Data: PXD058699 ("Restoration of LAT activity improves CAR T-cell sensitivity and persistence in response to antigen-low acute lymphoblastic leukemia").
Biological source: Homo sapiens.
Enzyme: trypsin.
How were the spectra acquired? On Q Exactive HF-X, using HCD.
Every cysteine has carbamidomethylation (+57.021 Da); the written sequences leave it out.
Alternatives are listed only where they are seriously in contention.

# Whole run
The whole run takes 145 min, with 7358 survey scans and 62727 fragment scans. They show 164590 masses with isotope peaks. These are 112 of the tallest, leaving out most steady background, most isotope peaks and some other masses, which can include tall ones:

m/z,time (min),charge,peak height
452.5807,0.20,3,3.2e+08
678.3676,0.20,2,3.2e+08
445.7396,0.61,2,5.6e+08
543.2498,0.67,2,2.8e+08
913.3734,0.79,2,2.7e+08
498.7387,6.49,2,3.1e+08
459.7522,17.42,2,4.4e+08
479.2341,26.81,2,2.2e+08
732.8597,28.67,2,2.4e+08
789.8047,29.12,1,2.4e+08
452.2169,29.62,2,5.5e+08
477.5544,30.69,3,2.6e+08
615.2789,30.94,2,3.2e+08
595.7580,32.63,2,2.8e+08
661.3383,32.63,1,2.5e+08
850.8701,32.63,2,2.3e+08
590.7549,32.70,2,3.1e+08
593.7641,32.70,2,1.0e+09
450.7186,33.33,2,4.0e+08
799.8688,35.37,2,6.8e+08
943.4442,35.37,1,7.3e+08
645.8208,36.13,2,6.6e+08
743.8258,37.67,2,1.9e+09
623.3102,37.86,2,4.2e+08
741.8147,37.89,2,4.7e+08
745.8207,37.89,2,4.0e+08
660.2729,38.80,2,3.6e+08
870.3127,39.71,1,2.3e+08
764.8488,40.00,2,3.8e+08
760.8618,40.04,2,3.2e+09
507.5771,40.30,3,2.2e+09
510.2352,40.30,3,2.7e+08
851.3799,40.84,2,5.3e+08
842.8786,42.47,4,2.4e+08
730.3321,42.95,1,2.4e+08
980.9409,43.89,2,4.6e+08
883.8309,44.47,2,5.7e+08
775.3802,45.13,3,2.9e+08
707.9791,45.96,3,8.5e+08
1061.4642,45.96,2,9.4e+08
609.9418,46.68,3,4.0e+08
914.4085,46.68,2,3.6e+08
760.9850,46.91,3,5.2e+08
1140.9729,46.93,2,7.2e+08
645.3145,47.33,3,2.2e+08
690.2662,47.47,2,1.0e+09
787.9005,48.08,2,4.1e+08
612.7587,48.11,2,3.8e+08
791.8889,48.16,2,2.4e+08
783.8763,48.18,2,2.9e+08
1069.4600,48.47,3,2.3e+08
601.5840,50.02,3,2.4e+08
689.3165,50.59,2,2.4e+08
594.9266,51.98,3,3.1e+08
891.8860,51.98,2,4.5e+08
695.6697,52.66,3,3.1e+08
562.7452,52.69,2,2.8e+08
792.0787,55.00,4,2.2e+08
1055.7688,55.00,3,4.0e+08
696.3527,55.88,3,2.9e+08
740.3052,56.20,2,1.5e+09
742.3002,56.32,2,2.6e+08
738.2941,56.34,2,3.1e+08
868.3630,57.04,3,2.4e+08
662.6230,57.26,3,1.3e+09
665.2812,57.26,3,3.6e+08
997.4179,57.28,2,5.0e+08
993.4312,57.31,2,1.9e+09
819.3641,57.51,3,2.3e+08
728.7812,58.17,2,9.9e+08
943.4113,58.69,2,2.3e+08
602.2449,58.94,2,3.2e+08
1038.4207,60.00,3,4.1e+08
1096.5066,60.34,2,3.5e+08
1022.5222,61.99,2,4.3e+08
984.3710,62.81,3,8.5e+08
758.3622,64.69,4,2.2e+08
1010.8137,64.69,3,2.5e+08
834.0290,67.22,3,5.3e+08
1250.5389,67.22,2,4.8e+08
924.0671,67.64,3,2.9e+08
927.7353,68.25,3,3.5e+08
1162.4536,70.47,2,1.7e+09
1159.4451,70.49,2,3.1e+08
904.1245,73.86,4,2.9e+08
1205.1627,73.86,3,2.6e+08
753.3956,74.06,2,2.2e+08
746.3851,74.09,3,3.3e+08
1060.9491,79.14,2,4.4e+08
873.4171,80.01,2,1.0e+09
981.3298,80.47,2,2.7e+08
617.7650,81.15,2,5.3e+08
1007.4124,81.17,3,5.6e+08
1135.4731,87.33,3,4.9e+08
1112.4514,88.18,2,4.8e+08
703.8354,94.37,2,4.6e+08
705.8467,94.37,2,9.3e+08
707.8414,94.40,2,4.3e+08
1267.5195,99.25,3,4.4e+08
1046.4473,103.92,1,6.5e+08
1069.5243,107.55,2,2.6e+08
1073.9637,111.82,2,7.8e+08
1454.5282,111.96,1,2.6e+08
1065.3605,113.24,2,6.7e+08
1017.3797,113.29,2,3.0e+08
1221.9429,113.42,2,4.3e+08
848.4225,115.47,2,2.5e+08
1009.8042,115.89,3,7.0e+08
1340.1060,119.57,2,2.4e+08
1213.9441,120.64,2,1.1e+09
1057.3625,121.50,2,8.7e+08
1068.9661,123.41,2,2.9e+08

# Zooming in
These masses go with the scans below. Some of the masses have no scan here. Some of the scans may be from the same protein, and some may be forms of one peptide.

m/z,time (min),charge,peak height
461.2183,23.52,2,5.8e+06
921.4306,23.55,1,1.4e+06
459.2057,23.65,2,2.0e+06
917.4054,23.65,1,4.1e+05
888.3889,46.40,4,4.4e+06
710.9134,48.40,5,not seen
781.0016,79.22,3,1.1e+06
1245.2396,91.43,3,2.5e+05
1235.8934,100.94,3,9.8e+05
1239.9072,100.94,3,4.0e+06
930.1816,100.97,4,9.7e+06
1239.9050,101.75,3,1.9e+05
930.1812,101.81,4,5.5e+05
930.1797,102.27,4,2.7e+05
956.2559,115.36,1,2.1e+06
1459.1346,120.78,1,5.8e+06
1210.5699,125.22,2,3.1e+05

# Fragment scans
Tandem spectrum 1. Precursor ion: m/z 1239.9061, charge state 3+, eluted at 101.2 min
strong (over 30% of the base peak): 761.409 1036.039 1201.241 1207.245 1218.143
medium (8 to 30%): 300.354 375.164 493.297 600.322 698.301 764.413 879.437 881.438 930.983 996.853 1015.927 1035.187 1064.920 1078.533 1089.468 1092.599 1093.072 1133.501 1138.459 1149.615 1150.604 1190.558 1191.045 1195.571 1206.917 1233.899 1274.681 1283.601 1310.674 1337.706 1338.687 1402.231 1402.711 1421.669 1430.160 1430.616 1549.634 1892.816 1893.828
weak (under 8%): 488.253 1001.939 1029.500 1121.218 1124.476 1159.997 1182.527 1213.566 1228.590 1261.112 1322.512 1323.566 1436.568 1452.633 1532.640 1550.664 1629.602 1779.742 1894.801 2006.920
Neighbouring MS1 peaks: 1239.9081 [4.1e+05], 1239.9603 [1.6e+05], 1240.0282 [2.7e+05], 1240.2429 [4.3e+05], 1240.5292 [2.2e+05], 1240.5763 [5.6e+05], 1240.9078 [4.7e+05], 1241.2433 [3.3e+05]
Marked peaks: 761.41: y7 | 1283.60: y11 | 881.44: y15 2+ | 930.98: y16 2+ | 1036.04: y18 2+ | 1092.60: y19 2+ | 1149.62: y20 2+ | 1218.14: y21 2+ | 1274.68: y22 2+ | 1337.71: y24-H3PO4 2+ | 1402.23: y25-H3PO4 2+ | 1322.51: b12-H3PO4 | 1436.57: b13-H3PO4 | 1549.63: b14-H3PO4 | 1629.60: b14-H2O | 1430.16: b25-H3PO4 2+ | 1207.25: prec-H3PO4 3+ | 1233.90: prec-H2O 3+
First choice: EEEEDGQEGS[Phospho]IHNLPLVTSQR[Label:13C(6)]PFYDGPMPTPR[Label:13C(6)]
Confidence in the match: probable

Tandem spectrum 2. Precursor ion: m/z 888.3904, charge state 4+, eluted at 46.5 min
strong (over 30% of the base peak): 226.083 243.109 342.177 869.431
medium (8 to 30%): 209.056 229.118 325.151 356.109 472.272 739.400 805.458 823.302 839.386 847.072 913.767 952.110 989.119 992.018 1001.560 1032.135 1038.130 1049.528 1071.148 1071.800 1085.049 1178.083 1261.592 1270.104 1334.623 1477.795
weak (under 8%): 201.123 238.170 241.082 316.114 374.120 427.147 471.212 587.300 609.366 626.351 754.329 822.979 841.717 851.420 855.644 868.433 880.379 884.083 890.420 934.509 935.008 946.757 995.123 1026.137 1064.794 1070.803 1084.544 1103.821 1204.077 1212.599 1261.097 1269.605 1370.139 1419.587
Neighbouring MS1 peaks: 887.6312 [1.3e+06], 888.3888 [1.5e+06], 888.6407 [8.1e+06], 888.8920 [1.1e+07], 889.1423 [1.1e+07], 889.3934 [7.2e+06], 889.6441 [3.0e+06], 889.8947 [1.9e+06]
Marked peaks: 238.17: y2 | 472.27: y4 | 868.43: y8 | 1084.54: y19 2+ | 1261.10: y22 2+ | 243.11: b2 | 342.18: b3 | 471.21: b4 | 851.42: y8-NH3 | 1269.61: y23-H3PO4 2+ | 226.08: b2-NH3 | 325.15: b3-NH3 | 316.11: internal-EDA | 356.11: internal-EED-H2O | 374.12: internal-EED | 609.37: internal-PEIHK[Label:2H(4)] | 1261.59: y22 2+ isotope | 1270.10: y23-H3PO4 2+ isotope
First choice: NQVEEDAEDS[Phospho]GEADDEEK[Label:2H(4)]PEIHK[Label:2H(4)]PGQNSFSK[Label:2H(4)]
Confidence in the match: probable

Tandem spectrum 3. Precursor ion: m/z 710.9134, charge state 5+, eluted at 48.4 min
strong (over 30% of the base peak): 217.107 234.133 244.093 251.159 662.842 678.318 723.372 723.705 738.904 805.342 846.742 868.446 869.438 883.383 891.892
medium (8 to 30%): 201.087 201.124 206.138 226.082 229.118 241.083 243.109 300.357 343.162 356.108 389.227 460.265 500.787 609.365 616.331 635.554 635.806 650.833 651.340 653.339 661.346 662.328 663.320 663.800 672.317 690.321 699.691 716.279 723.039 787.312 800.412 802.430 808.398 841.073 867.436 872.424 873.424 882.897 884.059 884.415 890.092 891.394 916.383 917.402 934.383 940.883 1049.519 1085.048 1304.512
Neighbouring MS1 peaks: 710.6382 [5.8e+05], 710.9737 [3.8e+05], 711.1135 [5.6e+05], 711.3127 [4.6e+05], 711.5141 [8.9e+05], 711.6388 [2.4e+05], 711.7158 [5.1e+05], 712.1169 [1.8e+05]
Marked peaks: 868.45: y8 | 500.79: y9 2+ | 738.90: y13 2+ | 661.35: y17 3+ | 699.69: y18 3+ | 723.37: y19 3+ | 243.11: b2 | 226.08: b2-NH3 | 723.71: y19 3+ isotope
First choice: NQVEEDAEDS[Phospho]GEADDEEK[Label:2H(4)]PEIHK[Label:2H(4)]PGQNSFSK[Label:2H(4)]
Confidence in the match: favoured

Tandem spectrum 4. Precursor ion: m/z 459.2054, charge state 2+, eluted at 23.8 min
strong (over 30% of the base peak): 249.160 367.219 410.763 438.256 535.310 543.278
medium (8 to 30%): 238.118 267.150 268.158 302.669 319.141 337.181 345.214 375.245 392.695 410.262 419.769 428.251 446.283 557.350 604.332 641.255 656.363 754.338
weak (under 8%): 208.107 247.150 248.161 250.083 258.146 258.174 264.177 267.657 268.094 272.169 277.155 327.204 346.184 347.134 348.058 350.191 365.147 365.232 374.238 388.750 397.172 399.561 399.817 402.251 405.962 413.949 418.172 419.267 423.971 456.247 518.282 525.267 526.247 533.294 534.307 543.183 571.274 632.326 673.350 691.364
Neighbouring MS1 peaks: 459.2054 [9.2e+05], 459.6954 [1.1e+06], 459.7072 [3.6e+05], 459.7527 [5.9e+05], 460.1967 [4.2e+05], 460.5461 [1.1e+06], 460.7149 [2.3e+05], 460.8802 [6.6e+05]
Marked peaks: 248.16: y2 | 345.21: y3 | 641.26: y5 | 754.34: y6 | 277.16: b2 | 327.20: y3-H2O | 428.25: y4-H3PO4 | 543.28: y5-H3PO4 | 656.36: y6-H3PO4 | 249.16: a2
First choice: YLDT[Phospho]PTK
Confidence in the match: secure

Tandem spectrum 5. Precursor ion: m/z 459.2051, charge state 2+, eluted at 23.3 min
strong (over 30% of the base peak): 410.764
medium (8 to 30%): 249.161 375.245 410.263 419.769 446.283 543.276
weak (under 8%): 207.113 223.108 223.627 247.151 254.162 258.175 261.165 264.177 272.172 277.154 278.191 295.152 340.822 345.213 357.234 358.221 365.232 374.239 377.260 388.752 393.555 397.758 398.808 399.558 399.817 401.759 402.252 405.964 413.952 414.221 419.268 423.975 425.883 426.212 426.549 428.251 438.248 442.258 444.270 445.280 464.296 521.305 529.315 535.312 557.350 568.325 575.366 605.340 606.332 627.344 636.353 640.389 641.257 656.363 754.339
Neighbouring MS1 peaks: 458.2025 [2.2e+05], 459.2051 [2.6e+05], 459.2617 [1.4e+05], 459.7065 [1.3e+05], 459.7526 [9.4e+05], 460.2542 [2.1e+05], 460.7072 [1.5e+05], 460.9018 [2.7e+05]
The same precursor as scan 4 and at about the same time. Shared peaks include that scan's b2, y3, y5 and y6.
Marked peaks: 345.21: y3 | 641.26: y5 | 754.34: y6 | 277.15: b2 | 428.25: y4-H3PO4 | 543.28: y5-H3PO4 | 656.36: y6-H3PO4 | 249.16: a2
First choice: YLDT[Phospho]PTK
Confidence in the match: probable

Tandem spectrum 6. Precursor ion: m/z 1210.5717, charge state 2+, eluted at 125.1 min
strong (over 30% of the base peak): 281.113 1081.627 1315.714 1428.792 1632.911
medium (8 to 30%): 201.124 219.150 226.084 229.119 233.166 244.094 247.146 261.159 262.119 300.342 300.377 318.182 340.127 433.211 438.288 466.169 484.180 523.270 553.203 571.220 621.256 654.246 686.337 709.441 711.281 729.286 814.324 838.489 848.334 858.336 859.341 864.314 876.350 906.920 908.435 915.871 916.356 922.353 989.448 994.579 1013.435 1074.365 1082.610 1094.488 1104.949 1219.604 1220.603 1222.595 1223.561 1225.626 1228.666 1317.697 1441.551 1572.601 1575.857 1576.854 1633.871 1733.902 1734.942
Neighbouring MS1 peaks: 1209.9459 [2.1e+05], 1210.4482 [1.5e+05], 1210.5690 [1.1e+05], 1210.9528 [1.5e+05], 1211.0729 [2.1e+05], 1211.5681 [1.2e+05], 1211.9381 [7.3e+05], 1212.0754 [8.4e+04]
Marked peaks: 438.29: y4 | 709.44: y7 | 838.49: y8 | 994.58: y10 | 1228.67: y12 | 1315.71: y13 | 1428.79: y14 | 1575.86: y15 | 1632.91: y16 | 1733.90: y17 | 244.09: b3-H3PO4 | 1094.49: b12-H3PO4 | 318.18: internal-GFI | 1576.85: y15 isotope
First choice: S[Phospho]SSNSGSTGFISFSGVESALSSLK[Label:2H(4)]
Confidence in the match: uncertain
Competing matches: SSSNSGS[Phospho]TGFISFSGVESALSSLK[Label:2H(4)] [outside chance]; SSS[Phospho]NSGSTGFISFSGVESALSSLK[Label:2H(4)] [outside chance]; SSSNS[Phospho]GSTGFISFSGVESALSSLK[Label:2H(4)] [outside chance]
The fragments leave the site open.

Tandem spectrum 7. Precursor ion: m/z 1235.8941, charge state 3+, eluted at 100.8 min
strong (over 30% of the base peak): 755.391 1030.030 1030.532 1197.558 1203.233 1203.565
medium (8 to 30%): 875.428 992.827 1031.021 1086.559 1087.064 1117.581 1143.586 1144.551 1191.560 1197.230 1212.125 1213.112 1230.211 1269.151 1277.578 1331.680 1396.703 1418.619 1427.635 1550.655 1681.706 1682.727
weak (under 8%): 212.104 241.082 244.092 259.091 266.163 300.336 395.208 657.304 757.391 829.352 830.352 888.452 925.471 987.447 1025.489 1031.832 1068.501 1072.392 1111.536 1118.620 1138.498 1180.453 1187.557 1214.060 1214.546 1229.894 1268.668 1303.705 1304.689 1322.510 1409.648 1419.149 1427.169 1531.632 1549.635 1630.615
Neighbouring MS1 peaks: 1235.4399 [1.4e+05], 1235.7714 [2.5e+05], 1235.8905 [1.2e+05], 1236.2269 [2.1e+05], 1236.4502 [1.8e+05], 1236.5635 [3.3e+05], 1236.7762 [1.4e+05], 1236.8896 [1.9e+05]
Compared with scan 1, this peptide measures about 12.04 Da lighter. Shifted by that mass, divided by the ion's charge: scan 1's y15 2+ to 875.43, y18 2+ to 1030.03, y19 2+ to 1086.56, y20 2+ to 1143.59, y21 2+ to 1212.13.
Marked peaks: 755.39: y7 | 1277.58: y11 | 875.43: y15 2+ | 1030.03: y18 2+ | 1086.56: y19 2+ | 1143.59: y20 2+ | 1212.13: y21 2+ | 1268.67: y22 2+ | 259.09: b2 | 1418.62: b24 2+ | 1331.68: y24-H3PO4 2+ | 241.08: b2-H2O | 1322.51: b12-H3PO4 | 1549.64: b14-H3PO4 | 1630.62: b14-NH3 | 1409.65: b24-H2O 2+ | 1427.17: b25-H3PO4 2+ | 1203.23: prec-H3PO4 3+ | 1229.89: prec-H2O 3+ | 1230.21: prec-NH3 3+ | 1030.53: y18 2+ isotope | 1087.06: y19 2+ isotope | 1203.57: prec-H3PO4 3+ isotope
First choice: EEEEDGQEGS[Phospho]IHNLPLVTSQRPFYDGPMPTPR
Confidence in the match: probable

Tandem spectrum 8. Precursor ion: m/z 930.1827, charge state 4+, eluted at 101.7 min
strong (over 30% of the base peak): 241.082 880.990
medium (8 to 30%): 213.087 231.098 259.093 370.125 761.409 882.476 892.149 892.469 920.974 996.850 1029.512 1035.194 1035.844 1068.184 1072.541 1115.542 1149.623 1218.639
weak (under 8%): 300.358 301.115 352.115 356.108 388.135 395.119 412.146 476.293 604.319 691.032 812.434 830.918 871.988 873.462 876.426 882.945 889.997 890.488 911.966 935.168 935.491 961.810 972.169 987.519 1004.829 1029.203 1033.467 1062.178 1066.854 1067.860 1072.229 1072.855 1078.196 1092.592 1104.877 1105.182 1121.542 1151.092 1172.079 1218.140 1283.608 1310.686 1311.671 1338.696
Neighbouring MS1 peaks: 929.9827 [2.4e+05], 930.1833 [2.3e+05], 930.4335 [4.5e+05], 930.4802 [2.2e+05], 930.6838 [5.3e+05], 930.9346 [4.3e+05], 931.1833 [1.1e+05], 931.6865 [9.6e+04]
The same neutral mass as scan 1, at another charge and at about the same time. Shared peaks include that scan's y7, y11, y19 2+, y20 2+ and y21 2+.
Marked peaks: 476.29: y4 | 761.41: y7 | 876.43: y8 | 1283.61: y11 | 830.92: y14 2+ | 987.52: y17 2+ | 691.03: y18 3+ | 1092.59: y19 2+ | 1149.62: y20 2+ | 1218.14: y21 2+ | 812.43: y21 3+ | 1029.51: y27 3+ | 1067.86: y28 3+ | 259.09: b2 | 388.14: b3 | 241.08: b2-H2O | 370.13: b3-H2O | 231.10: a2 | 301.12: internal-DGQ | 1218.64: y21 2+ isotope
First choice: EEEEDGQEGS[Phospho]IHNLPLVTSQR[Label:13C(6)]PFYDGPMPTPR[Label:13C(6)]
Confidence in the match: probable

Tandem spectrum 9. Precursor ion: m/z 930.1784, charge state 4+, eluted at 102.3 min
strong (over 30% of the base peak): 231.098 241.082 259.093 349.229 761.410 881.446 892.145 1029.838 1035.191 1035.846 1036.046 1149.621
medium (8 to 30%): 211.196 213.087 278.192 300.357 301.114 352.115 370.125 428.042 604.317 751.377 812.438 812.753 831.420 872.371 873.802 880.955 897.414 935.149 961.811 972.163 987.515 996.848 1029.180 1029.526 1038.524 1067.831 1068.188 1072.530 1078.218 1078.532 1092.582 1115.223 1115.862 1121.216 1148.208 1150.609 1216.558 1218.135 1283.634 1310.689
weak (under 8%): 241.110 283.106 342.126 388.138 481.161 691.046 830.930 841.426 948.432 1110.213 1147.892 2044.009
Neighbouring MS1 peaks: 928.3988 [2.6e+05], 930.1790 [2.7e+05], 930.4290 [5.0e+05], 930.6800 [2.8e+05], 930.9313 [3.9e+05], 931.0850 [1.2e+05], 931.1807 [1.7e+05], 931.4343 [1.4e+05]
The same neutral mass as scan 1, at another charge. Shared peaks include that scan's y7, y15 2+, y18 2+, y19 2+, y20 2+ and y21 2+.
Marked peaks: 278.19: y2 | 761.41: y7 | 1283.63: y11 | 830.93: y14 2+ | 881.45: y15 2+ | 987.52: y17 2+ | 1036.05: y18 2+ | 691.05: y18 3+ | 1092.58: y19 2+ | 1149.62: y20 2+ | 1218.14: y21 2+ | 812.44: y21 3+ | 1067.83: y28 3+ | 259.09: b2 | 388.14: b3 | 241.08: b2-H2O | 370.13: b3-H2O | 231.10: a2 | 301.11: internal-DGQ
First choice: EEEEDGQEGS[Phospho]IHNLPLVTSQR[Label:13C(6)]PFYDGPMPTPR[Label:13C(6)]
Confidence in the match: probable

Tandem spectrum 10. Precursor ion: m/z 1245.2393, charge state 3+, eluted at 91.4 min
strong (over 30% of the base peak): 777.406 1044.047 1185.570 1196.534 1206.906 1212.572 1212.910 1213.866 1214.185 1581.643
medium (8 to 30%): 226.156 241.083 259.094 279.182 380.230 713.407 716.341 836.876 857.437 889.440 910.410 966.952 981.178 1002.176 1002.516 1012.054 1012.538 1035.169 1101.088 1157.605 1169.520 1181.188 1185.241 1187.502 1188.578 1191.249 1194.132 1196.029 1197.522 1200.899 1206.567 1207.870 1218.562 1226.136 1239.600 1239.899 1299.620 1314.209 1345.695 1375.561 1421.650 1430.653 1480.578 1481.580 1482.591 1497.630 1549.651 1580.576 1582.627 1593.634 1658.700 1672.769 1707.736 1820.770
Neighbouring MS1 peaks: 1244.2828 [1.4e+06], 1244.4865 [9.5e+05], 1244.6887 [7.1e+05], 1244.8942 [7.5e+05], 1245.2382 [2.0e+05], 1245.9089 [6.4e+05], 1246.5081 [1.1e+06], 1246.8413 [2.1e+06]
Compared with scan 8, this peptide measures about 15.99 Da heavier. Shared peaks include scan 8's b2. Moved by the same mass, divided by the ion's charge: that scan's y7 to 777.41, y11 to 1299.62, y20 2+ to 1157.61, y21 2+ to 1226.14.
Marked peaks: 777.41: y7 | 1299.62: y11 | 889.44: y15 2+ | 1044.05: y18 2+ | 1157.61: y20 2+ | 1226.14: y21 2+ | 259.09: b2 | 1421.65: b24 2+ | 713.41: y7-CH4SO | 1012.05: y18-CH4SO 2+ | 1345.70: y24-H3PO4 2+ | 241.08: b2-H2O | 1549.65: b14-H3PO4 | 1212.57: prec-H3PO4 3+ | 1212.91: prec-H3PO4 3+ isotope
First choice: EEEEDGQEGS[Phospho]IHNLPLVTSQR[Label:13C(6)]PFYDGPM[Oxidation]PTPR[Label:13C(6)]
Confidence in the match: probable

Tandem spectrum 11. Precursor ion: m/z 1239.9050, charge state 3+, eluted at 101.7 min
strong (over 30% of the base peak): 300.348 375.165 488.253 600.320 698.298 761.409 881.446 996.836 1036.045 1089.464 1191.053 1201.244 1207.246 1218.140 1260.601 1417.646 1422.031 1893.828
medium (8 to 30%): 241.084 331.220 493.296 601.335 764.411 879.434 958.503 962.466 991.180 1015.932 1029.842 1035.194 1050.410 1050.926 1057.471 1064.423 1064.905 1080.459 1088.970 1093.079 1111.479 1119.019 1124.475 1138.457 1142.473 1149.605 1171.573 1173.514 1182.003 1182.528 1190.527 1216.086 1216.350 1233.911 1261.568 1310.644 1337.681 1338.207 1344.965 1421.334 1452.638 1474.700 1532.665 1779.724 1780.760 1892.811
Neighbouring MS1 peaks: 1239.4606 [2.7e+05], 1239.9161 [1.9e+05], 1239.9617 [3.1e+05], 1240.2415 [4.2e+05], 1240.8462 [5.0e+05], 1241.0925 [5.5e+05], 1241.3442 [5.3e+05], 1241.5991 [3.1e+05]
The same precursor as scan 1. The peaks in common include scan 1's y7, y15 2+, y18 2+, y20 2+ and y21 2+.
Marked peaks: 761.41: y7 | 881.45: y15 2+ | 1036.05: y18 2+ | 1149.61: y20 2+ | 1218.14: y21 2+ | 241.08: b2-H2O | 1207.25: prec-H3PO4 3+ | 1233.91: prec-H2O 3+
First choice: EEEEDGQEGS[Phospho]IHNLPLVTSQR[Label:13C(6)]PFYDGPMPTPR[Label:13C(6)]
Confidence in the match: uncertain

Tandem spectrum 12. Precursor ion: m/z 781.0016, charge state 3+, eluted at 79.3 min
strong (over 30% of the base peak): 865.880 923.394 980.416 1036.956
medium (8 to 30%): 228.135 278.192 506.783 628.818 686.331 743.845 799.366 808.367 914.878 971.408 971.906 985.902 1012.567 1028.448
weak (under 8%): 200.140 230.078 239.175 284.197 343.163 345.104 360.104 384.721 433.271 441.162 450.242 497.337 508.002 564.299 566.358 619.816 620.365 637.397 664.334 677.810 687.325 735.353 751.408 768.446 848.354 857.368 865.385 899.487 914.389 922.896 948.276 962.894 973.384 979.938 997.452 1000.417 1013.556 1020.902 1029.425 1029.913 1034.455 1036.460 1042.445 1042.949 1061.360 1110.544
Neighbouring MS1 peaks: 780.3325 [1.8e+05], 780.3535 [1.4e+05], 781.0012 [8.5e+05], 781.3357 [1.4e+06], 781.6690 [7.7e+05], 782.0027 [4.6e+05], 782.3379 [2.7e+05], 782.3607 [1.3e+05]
Marked peaks: 278.19: y2 | 497.34: y4 | 664.33: y5 | 997.45: y8 | 1110.54: y9 | 677.81: y11 2+ | 857.37: y14 2+ | 914.88: y15 2+ | 1029.43: y17 2+ | 284.20: b3 | 566.36: y5-H3PO4 | 637.40: y6-H3PO4 | 768.45: y7-H3PO4 | 384.72: y7-H3PO4 2+ | 899.49: y8-H3PO4 | 980.42: y8-NH3 | 450.24: y8-H3PO4 2+ | 1012.57: y9-H3PO4 | 506.78: y9-H3PO4 2+ | 564.30: y10-H3PO4 2+ | 628.82: y11-H3PO4 2+ | 686.33: y12-H3PO4 2+ | 743.85: y13-H3PO4 2+ | 808.37: y14-H3PO4 2+ | 848.35: y14-H2O 2+ | 865.88: y15-H3PO4 2+ | 923.39: y16-H3PO4 2+ | 1020.90: y17-NH3 2+ | 1036.96: y18-H3PO4 2+ | 200.14: internal-IN-CO | 228.14: internal-IN | 230.08: internal-ND | 343.16: internal-IND | 345.10: internal-NDD | 360.10: internal-DDE
First choice: GIINDDEDDEDLMMAS[Phospho]GR[Label:13C(6)]PR[Label:13C(6)]
Confidence in the match: secure

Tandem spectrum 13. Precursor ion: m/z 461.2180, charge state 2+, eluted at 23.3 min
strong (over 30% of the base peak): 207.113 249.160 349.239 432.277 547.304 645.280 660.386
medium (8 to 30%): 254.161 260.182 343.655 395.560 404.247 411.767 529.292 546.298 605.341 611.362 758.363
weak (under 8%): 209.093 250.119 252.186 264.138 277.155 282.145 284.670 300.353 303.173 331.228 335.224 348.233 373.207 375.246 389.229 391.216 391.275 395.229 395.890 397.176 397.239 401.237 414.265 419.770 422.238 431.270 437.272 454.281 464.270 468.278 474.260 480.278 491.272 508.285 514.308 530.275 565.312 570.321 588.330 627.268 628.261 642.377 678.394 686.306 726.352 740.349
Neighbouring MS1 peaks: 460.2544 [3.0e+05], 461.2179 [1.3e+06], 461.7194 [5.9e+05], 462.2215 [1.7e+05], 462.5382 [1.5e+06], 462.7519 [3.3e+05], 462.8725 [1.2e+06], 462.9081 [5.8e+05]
Against scan 4, the neutral mass is about 4.03 Da heavier. The peaks in common include that scan's b2. Moved by the same mass: that scan's y2 to 252.19, y3 to 349.24, y5 to 645.28, y6 to 758.36.
Marked peaks: 252.19: y2 | 349.24: y3 | 645.28: y5 | 758.36: y6 | 277.16: b2 | 331.23: y3-H2O | 432.28: y4-H3PO4 | 547.30: y5-H3PO4 | 627.27: y5-H2O | 660.39: y6-H3PO4 | 740.35: y6-H2O | 249.16: a2
First choice: YLDT[Phospho]PTK[Label:2H(4)]
Confidence in the match: secure

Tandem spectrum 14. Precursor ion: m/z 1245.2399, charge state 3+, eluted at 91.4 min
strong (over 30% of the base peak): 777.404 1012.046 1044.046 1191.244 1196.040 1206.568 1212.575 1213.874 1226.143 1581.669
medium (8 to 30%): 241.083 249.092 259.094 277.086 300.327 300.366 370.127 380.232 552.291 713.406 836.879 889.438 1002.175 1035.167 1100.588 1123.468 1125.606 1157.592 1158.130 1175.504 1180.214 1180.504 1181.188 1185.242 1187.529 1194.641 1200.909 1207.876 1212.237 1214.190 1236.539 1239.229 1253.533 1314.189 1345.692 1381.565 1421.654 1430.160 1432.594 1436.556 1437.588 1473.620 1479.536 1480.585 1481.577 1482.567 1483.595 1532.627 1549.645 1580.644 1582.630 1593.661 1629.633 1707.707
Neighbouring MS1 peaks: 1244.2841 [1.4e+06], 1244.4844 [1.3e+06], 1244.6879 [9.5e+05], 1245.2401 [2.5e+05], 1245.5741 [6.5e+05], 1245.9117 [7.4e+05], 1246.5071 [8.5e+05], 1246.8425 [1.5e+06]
Same precursor as scan 10 and at about the same time. Shared peaks include that scan's b2, b24 2+, y7, y15 2+, y18 2+, y20 2+ and y21 2+.
Marked peaks: 777.40: y7 | 889.44: y15 2+ | 1044.05: y18 2+ | 1100.59: y19 2+ | 1157.59: y20 2+ | 1226.14: y21 2+ | 259.09: b2 | 1421.65: b24 2+ | 713.41: y7-CH4SO | 1012.05: y18-CH4SO 2+ | 1125.61: y20-CH4SO 2+ | 1345.69: y24-H3PO4 2+ | 241.08: b2-H2O | 370.13: b3-H2O | 1436.56: b13-H3PO4 | 1549.65: b14-H3PO4 | 1629.63: b14-H2O | 1430.16: b25-H3PO4 2+ | 1212.58: prec-H3PO4 3+ | 1239.23: prec-H2O 3+
First choice: EEEEDGQEGS[Phospho]IHNLPLVTSQR[Label:13C(6)]PFYDGPM[Oxidation]PTPR[Label:13C(6)]
Confidence in the match: probable

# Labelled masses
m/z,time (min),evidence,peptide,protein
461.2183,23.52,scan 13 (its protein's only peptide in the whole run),YLDT[Phospho]PTK[Label:2H(4)],TET3 (rests on one peptide)
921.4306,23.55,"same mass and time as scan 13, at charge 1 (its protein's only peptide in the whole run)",YLDT[Phospho]PTK[Label:2H(4)],TET3 (rests on one peptide)
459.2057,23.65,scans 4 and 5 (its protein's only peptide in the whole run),YLDT[Phospho]PTK,TET3 (rests on one peptide)
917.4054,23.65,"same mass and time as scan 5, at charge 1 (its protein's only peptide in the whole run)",YLDT[Phospho]PTK,TET3 (rests on one peptide)
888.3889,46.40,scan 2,NQVEEDAEDS[Phospho]GEADDEEK[Label:2H(4)]PEIHK[Label:2H(4)]PGQNSFSK[Label:2H(4)],WDHD1
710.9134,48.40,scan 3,NQVEEDAEDS[Phospho]GEADDEEK[Label:2H(4)]PEIHK[Label:2H(4)]PGQNSFSK[Label:2H(4)] (uncertain),"WDHD1, if the peptide is right"
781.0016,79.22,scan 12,GIINDDEDDEDLMMAS[Phospho]GR[Label:13C(6)]PR[Label:13C(6)],WDHD1
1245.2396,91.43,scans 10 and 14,EEEEDGQEGS[Phospho]IHNLPLVTSQR[Label:13C(6)]PFYDGPM[Oxidation]PTPR[Label:13C(6)],WDHD1
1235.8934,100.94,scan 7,EEEEDGQEGS[Phospho]IHNLPLVTSQRPFYDGPMPTPR,WDHD1
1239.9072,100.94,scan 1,EEEEDGQEGS[Phospho]IHNLPLVTSQR[Label:13C(6)]PFYDGPMPTPR[Label:13C(6)],WDHD1
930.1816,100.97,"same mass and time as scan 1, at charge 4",EEEEDGQEGS[Phospho]IHNLPLVTSQR[Label:13C(6)]PFYDGPMPTPR[Label:13C(6)],WDHD1
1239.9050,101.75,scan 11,EEEEDGQEGS[Phospho]IHNLPLVTSQR[Label:13C(6)]PFYDGPMPTPR[Label:13C(6)] (uncertain),"WDHD1, if the peptide is right"
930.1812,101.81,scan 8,EEEEDGQEGS[Phospho]IHNLPLVTSQR[Label:13C(6)]PFYDGPMPTPR[Label:13C(6)],WDHD1
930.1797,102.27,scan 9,EEEEDGQEGS[Phospho]IHNLPLVTSQR[Label:13C(6)]PFYDGPMPTPR[Label:13C(6)],WDHD1
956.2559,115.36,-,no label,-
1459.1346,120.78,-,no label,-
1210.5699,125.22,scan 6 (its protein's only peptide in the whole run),S[Phospho]SSNSGSTGFISFSGVESALSSLK[Label:2H(4)] (only a guess),"NSMCE2, if the peptide is right (rests on one peptide)"

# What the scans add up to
- Scans 1, 2, 7, 8, 9, 10, 12 and 14: 3 peptides of WD repeat and HMG-box DNA-binding protein 1 (WDHD1, O75717). These scans cover residues 352-371, 398-429 and 859-889 of its 1129 residues. Scans 3 and 11 may belong here too.